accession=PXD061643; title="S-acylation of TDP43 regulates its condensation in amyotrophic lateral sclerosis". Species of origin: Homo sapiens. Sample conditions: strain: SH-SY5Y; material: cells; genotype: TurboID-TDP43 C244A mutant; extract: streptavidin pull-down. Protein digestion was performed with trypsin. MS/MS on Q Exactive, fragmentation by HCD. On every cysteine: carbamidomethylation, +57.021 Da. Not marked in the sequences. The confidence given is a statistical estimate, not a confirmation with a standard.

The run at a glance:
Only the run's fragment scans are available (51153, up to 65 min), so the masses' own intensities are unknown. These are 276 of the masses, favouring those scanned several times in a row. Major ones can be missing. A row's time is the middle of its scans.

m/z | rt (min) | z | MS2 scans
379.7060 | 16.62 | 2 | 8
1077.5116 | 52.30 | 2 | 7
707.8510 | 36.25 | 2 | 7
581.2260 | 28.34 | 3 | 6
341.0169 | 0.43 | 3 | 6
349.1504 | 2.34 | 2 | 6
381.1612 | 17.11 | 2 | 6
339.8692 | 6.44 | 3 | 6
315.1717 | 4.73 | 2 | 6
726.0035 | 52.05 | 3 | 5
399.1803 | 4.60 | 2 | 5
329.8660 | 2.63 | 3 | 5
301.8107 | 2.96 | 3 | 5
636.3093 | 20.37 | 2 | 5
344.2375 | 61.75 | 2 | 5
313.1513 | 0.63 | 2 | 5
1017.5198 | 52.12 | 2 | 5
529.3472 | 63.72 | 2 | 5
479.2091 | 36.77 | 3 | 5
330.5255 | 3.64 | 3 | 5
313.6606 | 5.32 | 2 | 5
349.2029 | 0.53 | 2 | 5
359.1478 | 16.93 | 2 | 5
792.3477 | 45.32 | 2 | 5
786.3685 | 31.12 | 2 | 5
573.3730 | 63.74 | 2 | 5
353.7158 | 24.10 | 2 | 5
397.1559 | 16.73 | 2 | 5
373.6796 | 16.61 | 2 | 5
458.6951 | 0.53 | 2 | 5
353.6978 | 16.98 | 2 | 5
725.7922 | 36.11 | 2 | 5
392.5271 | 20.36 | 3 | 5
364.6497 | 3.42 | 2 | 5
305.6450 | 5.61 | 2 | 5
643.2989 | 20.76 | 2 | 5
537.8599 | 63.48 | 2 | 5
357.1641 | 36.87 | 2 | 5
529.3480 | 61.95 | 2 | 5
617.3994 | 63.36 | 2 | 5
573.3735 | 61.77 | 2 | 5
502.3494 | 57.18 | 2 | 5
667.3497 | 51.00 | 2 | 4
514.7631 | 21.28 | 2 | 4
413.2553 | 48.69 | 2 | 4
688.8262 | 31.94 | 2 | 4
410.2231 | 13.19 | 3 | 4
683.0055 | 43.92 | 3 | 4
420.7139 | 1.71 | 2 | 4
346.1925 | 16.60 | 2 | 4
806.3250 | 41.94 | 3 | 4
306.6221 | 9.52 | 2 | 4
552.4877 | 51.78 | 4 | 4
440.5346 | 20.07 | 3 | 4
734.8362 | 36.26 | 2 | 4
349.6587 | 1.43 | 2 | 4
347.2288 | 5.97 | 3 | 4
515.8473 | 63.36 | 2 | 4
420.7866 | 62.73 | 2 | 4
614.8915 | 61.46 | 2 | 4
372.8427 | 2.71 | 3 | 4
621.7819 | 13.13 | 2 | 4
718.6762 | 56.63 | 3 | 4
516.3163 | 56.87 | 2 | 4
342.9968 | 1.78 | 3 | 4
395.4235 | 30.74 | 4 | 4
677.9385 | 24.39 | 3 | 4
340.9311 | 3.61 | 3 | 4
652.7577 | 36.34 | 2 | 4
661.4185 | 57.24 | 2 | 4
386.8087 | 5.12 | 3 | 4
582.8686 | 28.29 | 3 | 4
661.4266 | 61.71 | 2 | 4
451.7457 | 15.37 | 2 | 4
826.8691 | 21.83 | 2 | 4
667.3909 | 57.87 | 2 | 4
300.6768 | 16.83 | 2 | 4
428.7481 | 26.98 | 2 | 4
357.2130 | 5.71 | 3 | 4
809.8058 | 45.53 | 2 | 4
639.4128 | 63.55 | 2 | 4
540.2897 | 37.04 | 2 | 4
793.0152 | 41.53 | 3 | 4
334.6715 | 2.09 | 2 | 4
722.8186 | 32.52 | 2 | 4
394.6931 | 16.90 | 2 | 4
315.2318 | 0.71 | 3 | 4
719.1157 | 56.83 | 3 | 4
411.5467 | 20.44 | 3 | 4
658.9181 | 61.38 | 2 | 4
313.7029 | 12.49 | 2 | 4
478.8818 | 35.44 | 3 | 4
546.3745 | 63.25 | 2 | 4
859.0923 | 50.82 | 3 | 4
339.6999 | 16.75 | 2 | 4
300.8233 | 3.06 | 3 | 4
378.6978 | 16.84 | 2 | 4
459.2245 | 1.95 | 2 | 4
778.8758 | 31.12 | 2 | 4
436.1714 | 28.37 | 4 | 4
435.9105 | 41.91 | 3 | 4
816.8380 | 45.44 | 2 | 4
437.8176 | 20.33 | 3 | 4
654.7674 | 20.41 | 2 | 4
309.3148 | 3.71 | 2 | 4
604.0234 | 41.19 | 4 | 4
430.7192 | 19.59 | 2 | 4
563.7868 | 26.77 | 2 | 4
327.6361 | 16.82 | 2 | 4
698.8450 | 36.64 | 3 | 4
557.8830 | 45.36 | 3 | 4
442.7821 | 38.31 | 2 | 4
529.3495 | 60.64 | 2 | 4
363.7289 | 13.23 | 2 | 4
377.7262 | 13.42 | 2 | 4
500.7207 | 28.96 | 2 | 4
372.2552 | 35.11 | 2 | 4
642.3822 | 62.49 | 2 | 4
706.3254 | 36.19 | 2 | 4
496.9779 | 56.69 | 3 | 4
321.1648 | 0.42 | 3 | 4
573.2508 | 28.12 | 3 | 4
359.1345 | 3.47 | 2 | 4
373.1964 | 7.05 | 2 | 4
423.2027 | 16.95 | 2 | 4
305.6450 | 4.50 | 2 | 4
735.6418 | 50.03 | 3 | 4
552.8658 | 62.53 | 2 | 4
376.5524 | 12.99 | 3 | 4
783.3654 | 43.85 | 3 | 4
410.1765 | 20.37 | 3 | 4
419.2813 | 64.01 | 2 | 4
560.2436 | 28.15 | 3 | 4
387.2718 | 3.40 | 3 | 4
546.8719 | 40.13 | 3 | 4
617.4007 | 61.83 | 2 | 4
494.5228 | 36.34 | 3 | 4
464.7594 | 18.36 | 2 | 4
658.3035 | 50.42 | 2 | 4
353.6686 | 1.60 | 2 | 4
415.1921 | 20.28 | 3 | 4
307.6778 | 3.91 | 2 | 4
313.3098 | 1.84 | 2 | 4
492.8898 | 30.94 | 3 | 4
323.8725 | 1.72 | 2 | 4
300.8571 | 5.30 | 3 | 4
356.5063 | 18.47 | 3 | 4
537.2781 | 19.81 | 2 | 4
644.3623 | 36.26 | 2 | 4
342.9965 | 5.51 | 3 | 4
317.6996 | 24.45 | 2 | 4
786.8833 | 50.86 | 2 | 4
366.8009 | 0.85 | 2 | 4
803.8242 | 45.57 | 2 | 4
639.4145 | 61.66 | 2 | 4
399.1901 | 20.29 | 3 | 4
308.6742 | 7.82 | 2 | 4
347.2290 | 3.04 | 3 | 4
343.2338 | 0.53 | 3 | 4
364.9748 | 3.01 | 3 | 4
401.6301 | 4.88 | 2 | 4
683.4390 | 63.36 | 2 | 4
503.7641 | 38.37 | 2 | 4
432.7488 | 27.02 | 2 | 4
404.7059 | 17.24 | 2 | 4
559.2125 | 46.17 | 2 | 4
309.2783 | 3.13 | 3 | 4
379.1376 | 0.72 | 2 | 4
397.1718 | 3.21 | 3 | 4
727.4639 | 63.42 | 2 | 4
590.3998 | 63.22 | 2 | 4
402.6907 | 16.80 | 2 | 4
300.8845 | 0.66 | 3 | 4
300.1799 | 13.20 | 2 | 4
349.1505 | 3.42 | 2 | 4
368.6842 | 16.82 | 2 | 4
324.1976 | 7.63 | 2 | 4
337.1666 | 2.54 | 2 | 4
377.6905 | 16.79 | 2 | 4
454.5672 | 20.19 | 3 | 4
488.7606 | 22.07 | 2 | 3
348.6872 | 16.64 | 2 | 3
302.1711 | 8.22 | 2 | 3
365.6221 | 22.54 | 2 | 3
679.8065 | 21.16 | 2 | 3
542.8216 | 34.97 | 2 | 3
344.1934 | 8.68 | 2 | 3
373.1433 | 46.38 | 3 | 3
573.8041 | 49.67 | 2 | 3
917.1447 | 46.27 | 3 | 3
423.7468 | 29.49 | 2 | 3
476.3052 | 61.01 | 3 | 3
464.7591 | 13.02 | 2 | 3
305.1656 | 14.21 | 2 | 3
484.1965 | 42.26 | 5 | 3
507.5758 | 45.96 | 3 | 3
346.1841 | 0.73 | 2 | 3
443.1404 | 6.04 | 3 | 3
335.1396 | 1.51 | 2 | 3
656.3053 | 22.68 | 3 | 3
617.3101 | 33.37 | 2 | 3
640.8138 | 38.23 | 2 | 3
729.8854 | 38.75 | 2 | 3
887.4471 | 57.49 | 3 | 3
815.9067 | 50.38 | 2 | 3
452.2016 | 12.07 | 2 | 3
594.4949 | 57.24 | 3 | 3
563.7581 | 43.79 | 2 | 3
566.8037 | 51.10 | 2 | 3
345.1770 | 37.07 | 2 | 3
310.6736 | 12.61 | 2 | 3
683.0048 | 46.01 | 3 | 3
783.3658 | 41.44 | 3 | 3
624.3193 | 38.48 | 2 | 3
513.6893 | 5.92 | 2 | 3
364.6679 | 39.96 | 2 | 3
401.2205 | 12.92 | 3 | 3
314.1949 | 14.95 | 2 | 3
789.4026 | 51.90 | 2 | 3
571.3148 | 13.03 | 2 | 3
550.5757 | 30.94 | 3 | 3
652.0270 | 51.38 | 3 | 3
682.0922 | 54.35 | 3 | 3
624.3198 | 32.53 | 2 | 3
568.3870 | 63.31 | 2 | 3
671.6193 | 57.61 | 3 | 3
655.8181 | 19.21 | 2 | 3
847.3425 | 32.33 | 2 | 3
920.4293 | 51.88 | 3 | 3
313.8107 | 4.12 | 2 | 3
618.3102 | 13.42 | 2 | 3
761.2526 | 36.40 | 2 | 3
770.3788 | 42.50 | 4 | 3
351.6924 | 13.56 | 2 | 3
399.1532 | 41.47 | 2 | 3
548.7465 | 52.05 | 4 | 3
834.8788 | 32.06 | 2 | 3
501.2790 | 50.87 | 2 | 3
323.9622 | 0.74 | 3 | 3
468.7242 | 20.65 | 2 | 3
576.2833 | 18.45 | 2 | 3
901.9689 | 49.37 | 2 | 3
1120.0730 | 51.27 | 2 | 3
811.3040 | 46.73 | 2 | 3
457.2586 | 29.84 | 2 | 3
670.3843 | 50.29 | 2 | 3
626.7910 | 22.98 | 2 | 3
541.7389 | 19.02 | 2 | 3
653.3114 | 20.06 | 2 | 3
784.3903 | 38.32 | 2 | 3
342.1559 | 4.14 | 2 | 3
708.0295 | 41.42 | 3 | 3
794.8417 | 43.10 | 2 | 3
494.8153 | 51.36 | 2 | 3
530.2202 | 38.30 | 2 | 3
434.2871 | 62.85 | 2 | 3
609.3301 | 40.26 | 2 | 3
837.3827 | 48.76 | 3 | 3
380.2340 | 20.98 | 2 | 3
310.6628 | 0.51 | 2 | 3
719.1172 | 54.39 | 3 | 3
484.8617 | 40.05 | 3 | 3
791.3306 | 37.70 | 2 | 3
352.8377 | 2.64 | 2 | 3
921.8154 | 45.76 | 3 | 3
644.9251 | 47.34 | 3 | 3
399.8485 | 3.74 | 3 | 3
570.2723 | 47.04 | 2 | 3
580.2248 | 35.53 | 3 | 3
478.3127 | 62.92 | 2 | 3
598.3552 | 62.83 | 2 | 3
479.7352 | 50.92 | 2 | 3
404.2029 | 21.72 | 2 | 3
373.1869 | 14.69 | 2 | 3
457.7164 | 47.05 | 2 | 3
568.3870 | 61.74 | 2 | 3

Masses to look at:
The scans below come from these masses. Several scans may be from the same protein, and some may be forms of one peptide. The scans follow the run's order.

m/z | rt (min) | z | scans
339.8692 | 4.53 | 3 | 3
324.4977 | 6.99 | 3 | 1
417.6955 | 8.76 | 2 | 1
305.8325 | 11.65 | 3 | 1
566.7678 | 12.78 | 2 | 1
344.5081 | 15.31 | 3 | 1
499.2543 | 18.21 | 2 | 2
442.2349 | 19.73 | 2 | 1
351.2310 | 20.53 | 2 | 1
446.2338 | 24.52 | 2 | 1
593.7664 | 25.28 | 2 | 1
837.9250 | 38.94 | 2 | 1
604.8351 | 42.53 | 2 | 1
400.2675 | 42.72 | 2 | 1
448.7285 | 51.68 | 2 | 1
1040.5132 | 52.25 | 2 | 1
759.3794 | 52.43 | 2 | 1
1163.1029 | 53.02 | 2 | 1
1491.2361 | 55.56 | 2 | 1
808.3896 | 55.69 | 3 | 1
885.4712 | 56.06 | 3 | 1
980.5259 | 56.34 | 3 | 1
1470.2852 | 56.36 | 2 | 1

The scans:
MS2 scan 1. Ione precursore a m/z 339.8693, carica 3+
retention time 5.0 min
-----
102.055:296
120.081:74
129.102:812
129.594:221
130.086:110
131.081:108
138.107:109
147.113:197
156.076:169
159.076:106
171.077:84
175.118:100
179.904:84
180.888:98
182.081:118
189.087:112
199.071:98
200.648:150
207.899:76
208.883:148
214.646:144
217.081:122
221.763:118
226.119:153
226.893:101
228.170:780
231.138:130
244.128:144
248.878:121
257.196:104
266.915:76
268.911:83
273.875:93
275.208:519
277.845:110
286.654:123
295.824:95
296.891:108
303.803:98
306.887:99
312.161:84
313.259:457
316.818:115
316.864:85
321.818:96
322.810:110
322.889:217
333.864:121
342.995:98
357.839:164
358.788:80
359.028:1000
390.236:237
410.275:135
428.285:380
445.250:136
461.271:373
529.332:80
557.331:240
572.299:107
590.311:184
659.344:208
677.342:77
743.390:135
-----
Fragment ions:
147.113: y1 +K
275.208: y2 +K
138.107: y2²⁺
390.236: y3 +D
461.271: y4 +A
231.138: y4²⁺
590.311: y5 +E
677.342: y6 +S
228.170: b2 +GK(+42.05)
428.285: b4 +IS
214.646: b4²⁺
557.331: b5 +E
743.390: b7 +AD
129.102: y1-H2O
130.086: y1-NH3
257.196: y2-H2O
129.594: y2-NH3²⁺
572.299: y5-H2O
286.654: y5-H2O²⁺
410.275: b4-H2O
313.259: a3
529.332: a5
333.864: parent-H2O³⁺
189.087: internal SE-CO
199.071: internal SE-H2O
217.081: internal SE
244.128: internal DK
102.055: immonium E
Candidate: GK(+42.05)ISEADKK
Confidence: highly likely

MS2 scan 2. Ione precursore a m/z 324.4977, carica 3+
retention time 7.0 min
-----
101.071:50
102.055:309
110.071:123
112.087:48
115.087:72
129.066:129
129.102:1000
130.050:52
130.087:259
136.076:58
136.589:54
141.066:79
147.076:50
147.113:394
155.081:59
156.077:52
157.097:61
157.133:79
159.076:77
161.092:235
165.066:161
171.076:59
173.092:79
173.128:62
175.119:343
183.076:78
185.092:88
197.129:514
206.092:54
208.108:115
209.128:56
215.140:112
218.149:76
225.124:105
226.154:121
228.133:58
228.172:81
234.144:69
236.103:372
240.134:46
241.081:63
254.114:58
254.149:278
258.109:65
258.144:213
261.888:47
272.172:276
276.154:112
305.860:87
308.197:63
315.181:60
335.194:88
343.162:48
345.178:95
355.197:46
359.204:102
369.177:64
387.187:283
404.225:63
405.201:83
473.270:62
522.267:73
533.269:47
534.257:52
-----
Fragment ions:
175.119: y1 +R
272.172: y2 +P
136.589: y2²⁺
359.204: y3 +S
226.154: b2 +KP
355.197: b3 +E
209.128: b2-NH3
102.055: immonium E
112.087: immonium R-NH3
Candidate: KPEEESPR
Confidence: highly likely

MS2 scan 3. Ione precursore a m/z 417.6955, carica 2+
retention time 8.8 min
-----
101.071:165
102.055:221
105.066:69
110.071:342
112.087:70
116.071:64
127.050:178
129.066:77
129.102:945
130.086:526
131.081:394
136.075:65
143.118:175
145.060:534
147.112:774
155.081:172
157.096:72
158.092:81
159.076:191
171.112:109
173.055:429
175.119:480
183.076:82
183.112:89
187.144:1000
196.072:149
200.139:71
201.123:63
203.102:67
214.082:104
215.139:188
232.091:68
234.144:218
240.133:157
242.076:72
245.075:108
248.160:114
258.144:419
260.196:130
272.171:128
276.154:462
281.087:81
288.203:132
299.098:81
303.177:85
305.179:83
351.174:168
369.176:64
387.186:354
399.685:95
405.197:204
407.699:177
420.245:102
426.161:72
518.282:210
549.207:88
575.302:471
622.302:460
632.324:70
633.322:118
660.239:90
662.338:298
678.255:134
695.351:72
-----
Fragment ions:
147.112: y1 +K
276.154: y2 +E
405.197: y3 +E
518.282: y4 +L
575.302: y5 +G
662.338: y6 +S
173.055: b2 +DG
129.102: y1-H2O
130.086: y1-NH3
258.144: y2-H2O
387.186: y3-H2O
351.174: y7-H2O²⁺
242.076: b3-H2O
299.098: b4-H2O
145.060: a2
232.091: a3
102.055: immonium E
Candidate: DGSGLEEK
Confidence: almost certain

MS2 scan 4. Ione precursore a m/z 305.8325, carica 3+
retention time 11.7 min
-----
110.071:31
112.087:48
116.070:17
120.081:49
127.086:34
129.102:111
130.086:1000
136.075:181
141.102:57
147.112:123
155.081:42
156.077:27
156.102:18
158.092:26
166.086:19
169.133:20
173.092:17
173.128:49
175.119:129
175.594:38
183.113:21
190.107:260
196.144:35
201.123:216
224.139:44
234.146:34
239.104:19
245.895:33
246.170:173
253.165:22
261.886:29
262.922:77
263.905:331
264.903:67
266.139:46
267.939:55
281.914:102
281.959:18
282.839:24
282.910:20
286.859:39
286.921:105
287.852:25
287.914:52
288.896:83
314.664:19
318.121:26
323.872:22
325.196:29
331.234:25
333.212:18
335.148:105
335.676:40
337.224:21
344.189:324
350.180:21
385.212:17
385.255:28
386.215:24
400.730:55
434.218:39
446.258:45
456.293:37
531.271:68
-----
Fragment ions:
175.119: y1 +R
335.148: y2 +C
434.218: y3 +V
531.271: y4 +P
266.139: y4²⁺
344.189: y5²⁺ +R
400.730: y6²⁺ +I
158.092: y1-NH3
318.121: y2-NH3
335.676: y5-NH3²⁺
201.123: a2
112.087: immonium R-NH3
Candidate: DIRPVCR
Confidence: almost certain

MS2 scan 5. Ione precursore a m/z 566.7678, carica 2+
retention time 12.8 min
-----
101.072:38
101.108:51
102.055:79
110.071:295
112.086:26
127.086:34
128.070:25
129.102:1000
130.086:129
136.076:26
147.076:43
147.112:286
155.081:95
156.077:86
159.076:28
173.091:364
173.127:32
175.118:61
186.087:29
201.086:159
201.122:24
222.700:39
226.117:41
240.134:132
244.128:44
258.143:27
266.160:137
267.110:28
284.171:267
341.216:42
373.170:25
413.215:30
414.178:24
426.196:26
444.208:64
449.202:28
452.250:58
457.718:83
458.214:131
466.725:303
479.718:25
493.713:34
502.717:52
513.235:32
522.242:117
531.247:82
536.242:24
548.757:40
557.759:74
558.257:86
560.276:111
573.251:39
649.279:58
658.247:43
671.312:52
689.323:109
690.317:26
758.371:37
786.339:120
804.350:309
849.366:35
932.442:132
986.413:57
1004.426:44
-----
Fragment ions:
147.112: y1 +K
284.171: y2 +H
413.215: y3 +E
560.276: y4 +F
689.323: y5 +E
804.350: y6 +D
932.442: y7 +K
466.725: y7²⁺
531.247: y8²⁺ +E
201.086: b2 +AE
444.208: b4 +KD
573.251: b5 +E
849.366: b7 +FE
986.413: b8 +H
493.713: b8²⁺
129.102: y1-H2O
130.086: y1-NH3
266.160: y2-H2O
671.312: y5-H2O
786.339: y6-H2O
457.718: y7-H2O²⁺
458.214: y7-NH3²⁺
522.242: y8-H2O²⁺
426.196: b4-H2O
173.091: a2
557.759: parent-H2O²⁺
558.257: parent-NH3²⁺
240.134: internal EK-H2O
244.128: internal KD
258.143: internal EK
267.110: internal EH
373.170: internal EKD
414.178: internal FEH
101.108: immonium K
102.055: immonium E
110.071: immonium H
Candidate: AEKDEFEHK
Confidence: almost certain

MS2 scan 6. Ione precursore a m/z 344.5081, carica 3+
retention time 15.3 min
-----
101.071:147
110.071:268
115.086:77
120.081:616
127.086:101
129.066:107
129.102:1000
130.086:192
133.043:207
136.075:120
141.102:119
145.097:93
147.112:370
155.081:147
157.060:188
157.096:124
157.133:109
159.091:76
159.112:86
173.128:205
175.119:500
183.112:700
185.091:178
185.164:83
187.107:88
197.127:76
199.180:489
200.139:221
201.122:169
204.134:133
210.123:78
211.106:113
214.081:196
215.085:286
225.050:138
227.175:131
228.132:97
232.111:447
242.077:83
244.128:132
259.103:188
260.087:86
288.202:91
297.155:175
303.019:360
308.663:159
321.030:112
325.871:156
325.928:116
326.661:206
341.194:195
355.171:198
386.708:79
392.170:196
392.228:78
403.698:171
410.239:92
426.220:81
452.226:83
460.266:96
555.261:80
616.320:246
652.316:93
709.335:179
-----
Fragment ions:
147.112: y1 +K
204.134: y2 +G
341.194: y3 +H
616.320: y5 +FQ
308.663: y5²⁺
386.708: y7²⁺ +GV
129.102: y1-H2O
130.086: y1-NH3
187.107: y2-NH3
452.226: y4-NH3
133.043: a1
232.111: a2
101.071: immonium Q
110.071: immonium H
120.081: immonium F
Candidate: CVGVFQHGK
Confidence: almost certain

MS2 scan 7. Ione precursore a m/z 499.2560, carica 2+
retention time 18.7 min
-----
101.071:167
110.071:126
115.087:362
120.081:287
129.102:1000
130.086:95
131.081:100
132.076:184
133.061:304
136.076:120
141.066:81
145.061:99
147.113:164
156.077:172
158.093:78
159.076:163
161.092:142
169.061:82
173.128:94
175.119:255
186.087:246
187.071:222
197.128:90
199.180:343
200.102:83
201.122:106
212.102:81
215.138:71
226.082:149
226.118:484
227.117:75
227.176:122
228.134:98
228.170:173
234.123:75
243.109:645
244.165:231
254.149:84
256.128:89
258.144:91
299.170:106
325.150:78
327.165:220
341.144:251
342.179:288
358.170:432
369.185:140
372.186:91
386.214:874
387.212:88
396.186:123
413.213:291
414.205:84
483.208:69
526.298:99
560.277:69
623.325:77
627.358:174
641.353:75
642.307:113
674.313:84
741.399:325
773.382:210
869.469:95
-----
Fragment ions:
133.061: y1 +N
358.170: y3 +PQ
243.109: b2 +NQ
342.179: b3 +V
413.213: b4 +A
526.298: b5 +L
341.144: y3-NH3
226.082: b2-NH3
325.150: b3-NH3
396.186: b4-NH3
299.170: internal QVA
101.071: immonium Q
Candidate: NQVALNPQN
Confidence: almost certain

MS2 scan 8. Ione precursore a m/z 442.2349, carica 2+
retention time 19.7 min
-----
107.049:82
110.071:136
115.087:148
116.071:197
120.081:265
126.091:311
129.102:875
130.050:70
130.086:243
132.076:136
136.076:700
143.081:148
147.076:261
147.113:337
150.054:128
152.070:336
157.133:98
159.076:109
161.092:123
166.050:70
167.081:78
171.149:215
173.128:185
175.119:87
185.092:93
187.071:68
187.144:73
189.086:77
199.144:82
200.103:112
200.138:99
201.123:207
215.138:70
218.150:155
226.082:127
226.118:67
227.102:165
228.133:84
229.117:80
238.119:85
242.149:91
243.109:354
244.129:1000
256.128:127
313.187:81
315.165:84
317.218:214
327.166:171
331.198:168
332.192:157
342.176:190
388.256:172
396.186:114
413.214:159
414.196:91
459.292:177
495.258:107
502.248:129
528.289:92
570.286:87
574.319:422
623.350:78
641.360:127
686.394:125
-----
Relative to scan 7, the neutral mass is about 114.04 Da lighter. Shared peaks include scan 7's b2, b3 and b4. Shifted by that mass: scan 7's y3 to 244.129 (y2 here).
Fragment ions:
147.076: y1 +Q
244.129: y2 +P
641.360: y6
243.109: b2 +NQ
342.176: b3 +V
413.214: b4 +A
130.050: y1-NH3
226.118: y2-H2O
227.102: y2-NH3
226.082: b2-NH3
396.186: b4-NH3
Candidate: NQVALNPQ
Confidence: almost certain

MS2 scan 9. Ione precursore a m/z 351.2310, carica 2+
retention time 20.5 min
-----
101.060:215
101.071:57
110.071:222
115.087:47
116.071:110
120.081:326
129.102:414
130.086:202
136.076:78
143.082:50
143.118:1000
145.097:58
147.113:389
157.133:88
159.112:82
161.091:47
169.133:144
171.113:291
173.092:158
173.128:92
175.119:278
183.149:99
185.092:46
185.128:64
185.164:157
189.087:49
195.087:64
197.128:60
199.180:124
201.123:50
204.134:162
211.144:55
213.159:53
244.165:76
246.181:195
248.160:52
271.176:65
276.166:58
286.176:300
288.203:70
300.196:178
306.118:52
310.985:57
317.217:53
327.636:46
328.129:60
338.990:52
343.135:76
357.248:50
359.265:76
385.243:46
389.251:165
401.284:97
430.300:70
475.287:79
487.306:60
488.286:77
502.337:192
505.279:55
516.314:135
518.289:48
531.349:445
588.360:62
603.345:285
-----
Fragment ions:
147.113: y1 +K
246.181: y2 +V
359.265: y3 +L
430.300: y4 +A
531.349: y5 +T
171.113: b2 +AV
129.102: y1-H2O
130.086: y1-NH3
143.118: a2
244.165: a3
286.176: internal TAL
385.243: internal VTAL
Candidate: AVTALVK
Confidence: highly likely
Lower-ranked matches: ILTGLGK (less likely)

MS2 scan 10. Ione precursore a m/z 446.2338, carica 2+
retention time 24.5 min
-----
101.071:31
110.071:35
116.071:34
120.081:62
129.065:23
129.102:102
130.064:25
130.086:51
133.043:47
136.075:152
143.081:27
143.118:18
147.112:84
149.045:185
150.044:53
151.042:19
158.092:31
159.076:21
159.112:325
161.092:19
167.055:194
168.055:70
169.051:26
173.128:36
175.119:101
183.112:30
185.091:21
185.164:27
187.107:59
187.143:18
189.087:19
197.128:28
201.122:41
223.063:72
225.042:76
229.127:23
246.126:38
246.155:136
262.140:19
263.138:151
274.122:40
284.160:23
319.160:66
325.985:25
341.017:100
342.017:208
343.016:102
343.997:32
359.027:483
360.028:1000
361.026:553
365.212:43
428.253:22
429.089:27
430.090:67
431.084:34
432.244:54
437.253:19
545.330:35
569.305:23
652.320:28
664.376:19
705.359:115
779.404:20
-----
Fragment ions:
147.112: y1 +K
262.140: y2 +D
319.160: y3 +G
432.244: y4 +I
545.330: y5 +L
705.359: y6 +C
187.107: b2 +SV
129.102: y1-H2O
130.086: y1-NH3
159.112: a2
133.043: immonium C(cam)
Candidate: SVCLIGDK
Confidence: highly likely

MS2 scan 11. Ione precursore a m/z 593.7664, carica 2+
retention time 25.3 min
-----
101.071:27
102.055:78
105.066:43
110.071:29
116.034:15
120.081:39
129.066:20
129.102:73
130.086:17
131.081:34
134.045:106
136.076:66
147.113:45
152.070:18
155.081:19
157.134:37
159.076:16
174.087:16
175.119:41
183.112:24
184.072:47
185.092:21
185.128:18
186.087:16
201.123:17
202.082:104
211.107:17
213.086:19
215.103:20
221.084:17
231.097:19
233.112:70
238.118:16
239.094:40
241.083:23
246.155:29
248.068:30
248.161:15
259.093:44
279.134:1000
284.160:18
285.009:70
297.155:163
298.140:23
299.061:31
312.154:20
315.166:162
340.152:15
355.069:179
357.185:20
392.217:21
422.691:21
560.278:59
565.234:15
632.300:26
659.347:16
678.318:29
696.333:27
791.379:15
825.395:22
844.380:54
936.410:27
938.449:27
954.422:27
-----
Fragment ions:
134.045: y1 +D
233.112: y2 +V
202.082: b3 +GGS
696.333: b9
954.422: b11 +EE
116.034: y1-H2O
215.103: y2-H2O
184.072: b3-H2O
565.234: b8-H2O
678.318: b9-H2O
936.410: b11-H2O
174.087: a3
102.055: immonium E
Candidate: GGSGSGPT(-18.01)IEEVD
Confidence: less likely
Lower-ranked matches: GGSGS(-18.01)GPTIEEVD (less likely)

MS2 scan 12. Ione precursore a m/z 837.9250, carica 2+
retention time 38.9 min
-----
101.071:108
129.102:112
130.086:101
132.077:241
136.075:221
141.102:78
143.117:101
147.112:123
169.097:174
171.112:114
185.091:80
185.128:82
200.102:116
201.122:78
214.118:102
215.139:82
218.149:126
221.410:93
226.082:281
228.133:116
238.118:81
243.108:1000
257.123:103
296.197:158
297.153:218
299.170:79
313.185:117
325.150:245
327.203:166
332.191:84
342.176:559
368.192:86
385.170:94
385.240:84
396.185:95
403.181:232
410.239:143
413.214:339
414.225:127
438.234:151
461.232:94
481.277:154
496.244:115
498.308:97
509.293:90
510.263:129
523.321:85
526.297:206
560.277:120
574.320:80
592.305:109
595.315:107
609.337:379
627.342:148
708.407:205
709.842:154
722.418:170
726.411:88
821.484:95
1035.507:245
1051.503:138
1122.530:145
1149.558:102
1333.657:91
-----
Fragment ions: none
Candidate: none found

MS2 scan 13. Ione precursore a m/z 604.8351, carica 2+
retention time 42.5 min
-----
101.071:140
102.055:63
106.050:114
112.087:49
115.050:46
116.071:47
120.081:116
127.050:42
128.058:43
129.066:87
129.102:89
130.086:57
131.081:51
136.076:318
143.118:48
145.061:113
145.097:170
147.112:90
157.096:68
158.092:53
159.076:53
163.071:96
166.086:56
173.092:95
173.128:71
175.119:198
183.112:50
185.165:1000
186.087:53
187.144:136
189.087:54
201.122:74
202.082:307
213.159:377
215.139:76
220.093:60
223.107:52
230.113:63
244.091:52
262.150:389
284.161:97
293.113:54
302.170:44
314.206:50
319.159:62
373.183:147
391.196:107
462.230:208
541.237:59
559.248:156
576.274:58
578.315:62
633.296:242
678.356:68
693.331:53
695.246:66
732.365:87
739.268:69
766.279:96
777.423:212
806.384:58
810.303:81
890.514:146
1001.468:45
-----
Fragment ions:
106.050: y1 +S
163.071: y2 +G
220.093: y3 +G
319.159: y4 +V
678.356: b6
777.423: b7 +V
890.514: b8 +L
145.061: y2-H2O
202.082: y3-H2O
101.071: immonium Q
Candidate: AQIHDLVLVGGS
Confidence: almost certain

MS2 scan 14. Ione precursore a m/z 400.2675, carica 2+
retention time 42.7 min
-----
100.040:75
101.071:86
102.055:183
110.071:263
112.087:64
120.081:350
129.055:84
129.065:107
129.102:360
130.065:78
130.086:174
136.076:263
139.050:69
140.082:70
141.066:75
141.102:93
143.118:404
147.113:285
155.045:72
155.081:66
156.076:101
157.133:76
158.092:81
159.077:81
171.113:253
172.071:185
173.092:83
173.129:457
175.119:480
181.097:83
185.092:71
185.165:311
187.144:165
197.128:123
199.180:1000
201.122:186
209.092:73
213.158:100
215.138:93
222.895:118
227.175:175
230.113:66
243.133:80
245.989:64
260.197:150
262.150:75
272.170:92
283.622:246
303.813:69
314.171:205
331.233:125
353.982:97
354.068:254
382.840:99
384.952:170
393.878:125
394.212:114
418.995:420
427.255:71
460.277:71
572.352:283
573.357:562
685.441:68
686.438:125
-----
Fragment ions:
147.113: y1 +K
260.197: y2 +L
331.233: y3 +A
460.277: y4 +E
573.357: y5 +L
686.438: y6 +I
227.175: b2 +LI
129.102: y1-H2O
130.086: y1-NH3
199.180: a2
314.171: internal LEA
427.255: internal ILEA
102.055: immonium E
Candidate: LILEALK
Confidence: highly likely

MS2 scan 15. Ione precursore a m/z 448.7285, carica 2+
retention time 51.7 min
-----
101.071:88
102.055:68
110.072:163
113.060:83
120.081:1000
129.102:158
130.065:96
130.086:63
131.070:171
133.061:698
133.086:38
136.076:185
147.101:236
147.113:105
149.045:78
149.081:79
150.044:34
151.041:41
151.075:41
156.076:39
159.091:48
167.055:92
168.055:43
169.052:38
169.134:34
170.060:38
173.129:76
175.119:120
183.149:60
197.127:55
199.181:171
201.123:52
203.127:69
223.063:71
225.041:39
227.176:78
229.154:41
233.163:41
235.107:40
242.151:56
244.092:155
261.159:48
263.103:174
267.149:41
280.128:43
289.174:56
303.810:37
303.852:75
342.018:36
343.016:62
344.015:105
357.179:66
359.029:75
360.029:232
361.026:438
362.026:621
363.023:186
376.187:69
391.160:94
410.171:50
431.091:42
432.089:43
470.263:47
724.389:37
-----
Fragment ions:
133.061: y1 +N
280.128: y2 +F
227.176: b2 +LL
470.263: b4 +QD
263.103: y2-NH3
410.171: y3-NH3
199.181: a2
357.179: internal LQD
391.160: internal QDF
101.071: immonium Q
120.081: immonium F
Candidate: LLQDFFN
Confidence: highly likely

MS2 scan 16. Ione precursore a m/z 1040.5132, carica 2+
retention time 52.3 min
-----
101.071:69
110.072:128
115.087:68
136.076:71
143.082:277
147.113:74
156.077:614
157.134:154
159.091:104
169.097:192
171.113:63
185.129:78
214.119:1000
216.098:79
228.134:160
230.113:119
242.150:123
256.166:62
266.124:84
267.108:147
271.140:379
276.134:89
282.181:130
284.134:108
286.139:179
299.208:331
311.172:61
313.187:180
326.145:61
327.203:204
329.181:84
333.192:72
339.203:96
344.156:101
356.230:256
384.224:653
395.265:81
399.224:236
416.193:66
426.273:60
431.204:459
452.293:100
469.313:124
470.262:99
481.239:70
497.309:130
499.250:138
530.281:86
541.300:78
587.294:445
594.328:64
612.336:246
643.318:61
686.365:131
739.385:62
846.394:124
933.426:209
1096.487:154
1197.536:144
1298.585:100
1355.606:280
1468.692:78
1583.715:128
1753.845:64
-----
Fragment ions:
156.077: y1 +H
284.134: y2 +Q
431.204: y3 +F
587.294: y5 +GV
686.365: y6 +V
846.394: y7 +C
933.426: y8 +S
1096.487: y9 +Y
1197.536: y10 +T
1298.585: y11 +T
1355.606: y12 +G
1468.692: y13 +L
1583.715: y14 +D
143.082: b2 +AA
214.119: b3 +A
327.203: b4 +I
384.224: b5 +G
497.309: b6 +I
612.336: b7 +D
266.124: y2-H2O
267.108: y2-NH3
594.328: b7-H2O
115.087: a2
299.208: a4
356.230: a5
469.313: a6
157.134: internal AI-CO
171.113: internal IG
185.129: internal AI
242.150: internal AIG
256.166: internal AAI
276.134: internal FQ
286.139: internal GID
313.187: internal AAIG
399.224: internal IGID
101.071: immonium Q
110.072: immonium H
136.076: immonium Y
Candidate: AAAIGIDLGTTYSCVGVFQH
Confidence: almost certain

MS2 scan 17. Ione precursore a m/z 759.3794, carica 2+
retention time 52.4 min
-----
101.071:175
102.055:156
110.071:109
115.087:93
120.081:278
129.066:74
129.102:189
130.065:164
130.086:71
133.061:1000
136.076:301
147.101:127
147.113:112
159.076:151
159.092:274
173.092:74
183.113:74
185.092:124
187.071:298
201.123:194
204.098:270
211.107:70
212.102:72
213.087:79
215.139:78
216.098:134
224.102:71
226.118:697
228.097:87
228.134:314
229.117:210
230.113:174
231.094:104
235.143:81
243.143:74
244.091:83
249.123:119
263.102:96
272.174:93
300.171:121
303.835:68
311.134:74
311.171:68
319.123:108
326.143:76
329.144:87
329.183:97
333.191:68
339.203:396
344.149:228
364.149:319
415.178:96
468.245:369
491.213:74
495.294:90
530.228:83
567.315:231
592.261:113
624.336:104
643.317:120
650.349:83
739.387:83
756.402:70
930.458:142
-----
Fragment ions:
133.061: y1 +N
204.098: y2 +A
319.123: y3 +D
495.294: b5
624.336: b6 +E
187.071: y2-NH3
415.178: y4-NH3
129.102: a2
339.203: internal PQI
364.149: internal TFD
468.245: internal PQIE
491.213: internal FDID
567.315: internal PQIEV
101.071: immonium Q
102.055: immonium E
120.081: immonium F
Candidate: GVPQIEVTFDIDAN
Confidence: more likely than not

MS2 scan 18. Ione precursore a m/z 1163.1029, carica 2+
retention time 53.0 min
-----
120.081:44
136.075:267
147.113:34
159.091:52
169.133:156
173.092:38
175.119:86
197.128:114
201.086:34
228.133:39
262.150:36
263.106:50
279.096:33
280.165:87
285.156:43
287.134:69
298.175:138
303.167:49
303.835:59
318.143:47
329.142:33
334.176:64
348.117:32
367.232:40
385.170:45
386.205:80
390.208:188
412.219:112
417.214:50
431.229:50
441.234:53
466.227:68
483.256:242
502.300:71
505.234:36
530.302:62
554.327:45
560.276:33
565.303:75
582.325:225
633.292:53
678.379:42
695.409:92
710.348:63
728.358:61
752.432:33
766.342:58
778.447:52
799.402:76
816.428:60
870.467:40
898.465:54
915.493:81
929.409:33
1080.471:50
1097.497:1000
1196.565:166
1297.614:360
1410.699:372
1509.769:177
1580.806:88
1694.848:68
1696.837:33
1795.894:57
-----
Fragment ions:
175.119: y1 +R
390.208: y3 +SQ
505.234: y4 +D
766.342: y6 +FN
929.409: y7 +Y
1097.497: y9 +PA
1196.565: y10 +V
1297.614: y11 +T
1410.699: y12 +I
1509.769: y13 +V
1580.806: y14 +A
1694.848: y15 +N
1795.894: y16 +T
334.176: b3 +LGY
431.229: b4 +P
816.428: b8
915.493: b9 +V
1080.471: y9-NH3
728.358: b7-NH3
799.402: b8-NH3
169.133: internal PV-CO
197.128: internal PV
280.165: internal PVT-H2O
285.156: internal NAV
287.134: internal TNA
298.175: internal PVT
318.143: internal GYP
386.205: internal VTNA
412.219: internal PVTN
417.214: internal GYPV
483.256: internal PVTNA
582.325: internal PVTNAV
120.081: immonium F
136.075: immonium Y
Candidate: LGYPVTNAVITVPAYFNDSQR
Confidence: almost certain

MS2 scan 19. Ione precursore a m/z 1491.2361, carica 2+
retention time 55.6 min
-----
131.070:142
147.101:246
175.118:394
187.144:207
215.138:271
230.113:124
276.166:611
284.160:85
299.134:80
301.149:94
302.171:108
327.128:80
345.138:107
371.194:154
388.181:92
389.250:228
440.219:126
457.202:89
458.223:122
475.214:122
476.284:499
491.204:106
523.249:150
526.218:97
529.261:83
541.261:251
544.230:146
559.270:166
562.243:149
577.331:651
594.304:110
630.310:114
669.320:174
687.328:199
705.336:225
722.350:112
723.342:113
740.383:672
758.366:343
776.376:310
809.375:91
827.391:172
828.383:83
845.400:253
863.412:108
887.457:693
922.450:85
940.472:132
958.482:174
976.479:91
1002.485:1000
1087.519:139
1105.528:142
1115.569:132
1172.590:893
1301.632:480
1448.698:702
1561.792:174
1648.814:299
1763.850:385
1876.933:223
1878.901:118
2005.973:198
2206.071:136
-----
Fragment ions:
175.118: y1 +R
276.166: y2 +T
389.250: y3 +I
476.284: y4 +S
577.331: y5 +T
740.383: y6 +Y
887.457: y7 +F
1002.485: y8 +D
1115.569: y9 +I
1172.590: y10 +G
1301.632: y11 +E
1448.698: y12 +F
1561.792: y13 +L
1648.814: y14 +S
1763.850: y15 +D
1876.933: y16 +I
2005.973: y17 +E
2206.071: y19 +SL
215.138: b2 +TL
302.171: b3 +S
705.336: b7
776.376: b8 +A
863.412: b9 +S
976.479: b10 +L
1105.528: b11 +E
284.160: b3-H2O
371.194: b4-H2O
458.223: b5-H2O
559.270: b6-H2O
687.328: b7-H2O
758.366: b8-H2O
845.400: b9-H2O
958.482: b10-H2O
1087.519: b11-H2O
187.144: a2
230.113: internal TQ
301.149: internal TQA
388.181: internal STQA
Candidate: TLSSSTQASLEIDSLFEGIDFYTSITR
Confidence: almost certain

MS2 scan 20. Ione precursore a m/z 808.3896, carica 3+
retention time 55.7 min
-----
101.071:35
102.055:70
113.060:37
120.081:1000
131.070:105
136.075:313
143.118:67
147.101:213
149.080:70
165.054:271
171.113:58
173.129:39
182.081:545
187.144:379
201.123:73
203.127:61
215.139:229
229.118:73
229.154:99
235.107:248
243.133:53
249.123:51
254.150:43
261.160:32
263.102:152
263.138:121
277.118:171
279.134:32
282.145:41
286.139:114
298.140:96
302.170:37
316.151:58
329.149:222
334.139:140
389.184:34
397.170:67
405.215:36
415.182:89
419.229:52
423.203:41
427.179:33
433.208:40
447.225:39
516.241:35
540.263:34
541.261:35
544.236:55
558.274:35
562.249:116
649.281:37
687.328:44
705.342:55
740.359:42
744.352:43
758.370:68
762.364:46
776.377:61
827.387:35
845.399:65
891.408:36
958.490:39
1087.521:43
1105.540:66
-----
Relative to scan 19, this peptide measures about 558.31 Da lighter. Recurring here: that scan's b2, b3, b7, b8 and b11. Shifted by that mass: scan 19's y7 to 329.149 (y2 here).
Fragment ions:
182.081: y1 +Y
329.149: y2 +F
215.139: b2 +TL
302.170: b3 +S
705.342: b7
776.377: b8 +A
1105.540: b11 +SLE
687.328: b7-H2O
758.370: b8-H2O
845.399: b9-H2O
958.490: b10-H2O
1087.521: b11-H2O
187.144: a2
143.118: internal GI-CO
171.113: internal GI
173.129: internal LS-CO
201.123: internal LS
229.118: internal ID
235.107: internal DF-CO
243.133: internal LE
249.123: internal FE-CO
261.160: internal LF
263.102: internal DF
277.118: internal FE
286.139: internal GID
298.140: internal IDS-H2O
316.151: internal IDS
334.139: internal FEG
415.182: internal EGID
433.208: internal GIDF
447.225: internal LFEG
101.071: immonium Q
102.055: immonium E
120.081: immonium F
136.075: immonium Y
Candidate: TLSSSTQASLEIDSLFEGIDFY
Confidence: highly likely

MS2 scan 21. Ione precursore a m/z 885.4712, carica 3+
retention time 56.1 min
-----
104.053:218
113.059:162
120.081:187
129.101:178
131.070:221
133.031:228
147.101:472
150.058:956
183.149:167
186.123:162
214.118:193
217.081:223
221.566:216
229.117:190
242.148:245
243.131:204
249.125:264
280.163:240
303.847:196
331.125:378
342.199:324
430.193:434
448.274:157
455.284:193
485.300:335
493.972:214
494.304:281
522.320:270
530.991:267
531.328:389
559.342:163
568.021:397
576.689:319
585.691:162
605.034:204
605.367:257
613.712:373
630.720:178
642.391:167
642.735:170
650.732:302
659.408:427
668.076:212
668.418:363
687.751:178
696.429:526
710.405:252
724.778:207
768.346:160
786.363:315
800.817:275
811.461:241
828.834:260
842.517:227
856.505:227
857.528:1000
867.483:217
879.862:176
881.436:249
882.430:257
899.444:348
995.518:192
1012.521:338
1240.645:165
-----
Fragment ions:
150.058: y1 +M
249.125: y2 +V
217.081: b2 +SE
331.125: b3 +N
430.193: b4 +V
786.363: b7 +QDL
899.444: b8 +L
1012.521: b9 +L
1240.645: b11 +LD
768.346: b7-H2O
881.436: b8-H2O
882.430: b8-NH3
995.518: b9-NH3
214.118: internal GGV
342.199: internal DLL
455.284: internal DLLL
104.053: immonium M
Candidate: SENVQDLLLLDVAPLSLGLETAGGVM
Confidence: highly likely

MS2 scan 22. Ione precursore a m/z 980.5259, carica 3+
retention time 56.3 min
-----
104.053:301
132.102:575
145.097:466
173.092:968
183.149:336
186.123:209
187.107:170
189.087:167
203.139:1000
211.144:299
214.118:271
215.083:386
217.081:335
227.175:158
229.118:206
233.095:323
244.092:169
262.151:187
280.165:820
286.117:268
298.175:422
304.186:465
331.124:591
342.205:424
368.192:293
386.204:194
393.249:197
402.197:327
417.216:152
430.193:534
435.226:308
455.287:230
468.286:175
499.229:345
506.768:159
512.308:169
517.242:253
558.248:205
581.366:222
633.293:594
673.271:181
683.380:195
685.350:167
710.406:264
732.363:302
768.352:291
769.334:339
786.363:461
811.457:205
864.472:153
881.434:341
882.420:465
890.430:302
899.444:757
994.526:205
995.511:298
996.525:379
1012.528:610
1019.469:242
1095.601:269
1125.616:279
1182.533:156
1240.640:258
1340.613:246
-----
Compared with scan 21, this peptide measures about 285.16 Da heavier. The peaks in common include that scan's b2, b3, b4, b7, b8, b9 and b11. Moved by the same mass: that scan's y1 to 435.226 (y4 here).
Fragment ions:
132.102: y1 +L
203.139: y2 +A
304.186: y3 +T
435.226: y4 +M
217.081: b2 +SE
331.124: b3 +N
430.193: b4 +V
558.248: b5 +Q
673.271: b6 +D
786.363: b7 +L
899.444: b8 +L
1012.528: b9 +L
1125.616: b10 +L
1240.640: b11 +D
417.216: y4-H2O
768.352: b7-H2O
769.334: b7-NH3
881.434: b8-H2O
882.420: b8-NH3
994.526: b9-H2O
995.511: b9-NH3
189.087: a2
402.197: a4
145.097: internal TA-CO
173.092: internal TA
183.149: internal PL-CO
186.123: internal NV-CO
211.144: internal PL
214.118: internal NV
215.083: internal MT-H2O
227.175: internal LL
229.118: internal DL
233.095: internal MT
244.092: internal EN
280.165: internal PLS-H2O
298.175: internal PLS
455.287: internal DLLL
581.366: internal PLSLGL
104.053: immonium M
Candidate: SENVQDLLLLDVAPLSLGLETAGGVMTAL
Confidence: almost certain

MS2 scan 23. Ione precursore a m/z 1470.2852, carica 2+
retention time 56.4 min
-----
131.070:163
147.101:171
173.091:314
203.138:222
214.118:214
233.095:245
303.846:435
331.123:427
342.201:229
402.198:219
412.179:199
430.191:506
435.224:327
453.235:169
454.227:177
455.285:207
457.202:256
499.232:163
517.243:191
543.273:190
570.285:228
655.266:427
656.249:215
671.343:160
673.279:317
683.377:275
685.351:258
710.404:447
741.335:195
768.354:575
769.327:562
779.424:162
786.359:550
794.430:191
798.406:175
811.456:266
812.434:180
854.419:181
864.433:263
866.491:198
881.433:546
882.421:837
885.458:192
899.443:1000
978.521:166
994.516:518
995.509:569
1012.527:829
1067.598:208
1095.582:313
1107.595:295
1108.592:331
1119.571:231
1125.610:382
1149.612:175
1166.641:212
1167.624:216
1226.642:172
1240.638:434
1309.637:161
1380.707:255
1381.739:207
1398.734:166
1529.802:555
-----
The same neutral mass as scan 22, in a different charge state and at about the same time. Recurring here: scan 22's b6, b7, b8, b9, b10, b11, y2 and y4.
Fragment ions:
203.138: y2 +AL
435.224: y4 +MT
1119.571: y12
331.123: b3 +SEN
430.191: b4 +V
673.279: b6 +QD
786.359: b7 +L
899.443: b8 +L
1012.527: b9 +L
1125.610: b10 +L
1240.638: b11 +D
412.179: b4-H2O
655.266: b6-H2O
656.249: b6-NH3
768.354: b7-H2O
769.327: b7-NH3
881.433: b8-H2O
882.421: b8-NH3
994.516: b9-H2O
995.509: b9-NH3
1107.595: b10-H2O
1108.592: b10-NH3
402.198: a4
173.091: internal TA
214.118: internal NV
233.095: internal MT
342.201: internal DLL
455.285: internal DLLL
457.202: internal NVQD
Candidate: SENVQDLLLLDVAPLSLGLETAGGVMTAL
Confidence: highly likely

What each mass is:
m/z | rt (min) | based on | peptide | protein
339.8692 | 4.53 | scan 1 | GK(+42.05)ISEADKK | HSPA1A
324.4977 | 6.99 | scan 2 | KPEEESPR | NASP
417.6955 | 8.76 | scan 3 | DGSGLEEK | NASP
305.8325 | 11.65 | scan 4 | DIRPVCR | DDX39A
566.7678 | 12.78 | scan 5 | AEKDEFEHK | HSPA1A
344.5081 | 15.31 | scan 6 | CVGVFQHGK | HSPA1A (or a close relative)
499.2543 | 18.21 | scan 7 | NQVALNPQN | HSPA1A
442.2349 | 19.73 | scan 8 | NQVALNPQ | HSPA1A
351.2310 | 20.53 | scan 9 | AVTALVK | -
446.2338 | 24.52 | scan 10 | SVCLIGDK | SMARCA5
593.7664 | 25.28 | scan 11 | GGSGSGPT(-18.01)IEEVD (only a guess) | HSPA1A, if the peptide is right
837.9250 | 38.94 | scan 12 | unknown | -
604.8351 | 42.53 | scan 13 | AQIHDLVLVGGS | HSPA1A
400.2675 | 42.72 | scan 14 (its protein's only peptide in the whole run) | LILEALK | LARP1B (or a close relative) (rests on one peptide)
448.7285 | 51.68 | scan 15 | LLQDFFN | HSPA1A (or a close relative)
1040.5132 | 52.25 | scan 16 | AAAIGIDLGTTYSCVGVFQH | HSPA1A
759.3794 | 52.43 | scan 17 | GVPQIEVTFDIDAN (uncertain) | HSPA1A (or a close relative), if the peptide is right
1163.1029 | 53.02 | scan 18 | LGYPVTNAVITVPAYFNDSQR | HSPA1A
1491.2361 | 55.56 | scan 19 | TLSSSTQASLEIDSLFEGIDFYTSITR | HSPA1A
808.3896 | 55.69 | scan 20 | TLSSSTQASLEIDSLFEGIDFY | HSPA1A
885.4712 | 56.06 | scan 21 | SENVQDLLLLDVAPLSLGLETAGGVM | HSPA1A
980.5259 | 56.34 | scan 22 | SENVQDLLLLDVAPLSLGLETAGGVMTAL | HSPA1A
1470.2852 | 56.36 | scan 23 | SENVQDLLLLDVAPLSLGLETAGGVMTAL | HSPA1A

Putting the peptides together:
- Scans 1, 5, 6, 7, 8, 13, 15, 16, 18, 19, 20, 21, 22 and 23: 13 peptides of Heat shock 70 kDa protein 1A (HSPA1A, P0DMV8). These scans cover residues 4-25, 57-65, 135-155, 273-299, 329-340, 349-355, 385-413, 560-568 and 587-595 of its 641 residues. 2 of the peptides could also come from a close relative. Scans 11 and 17 may belong here too.
- Scans 2 and 3: 2 peptides of Nuclear autoantigenic sperm protein (NASP, P49321). These scans cover residues 406-413 and 721-728 of its 788 residues.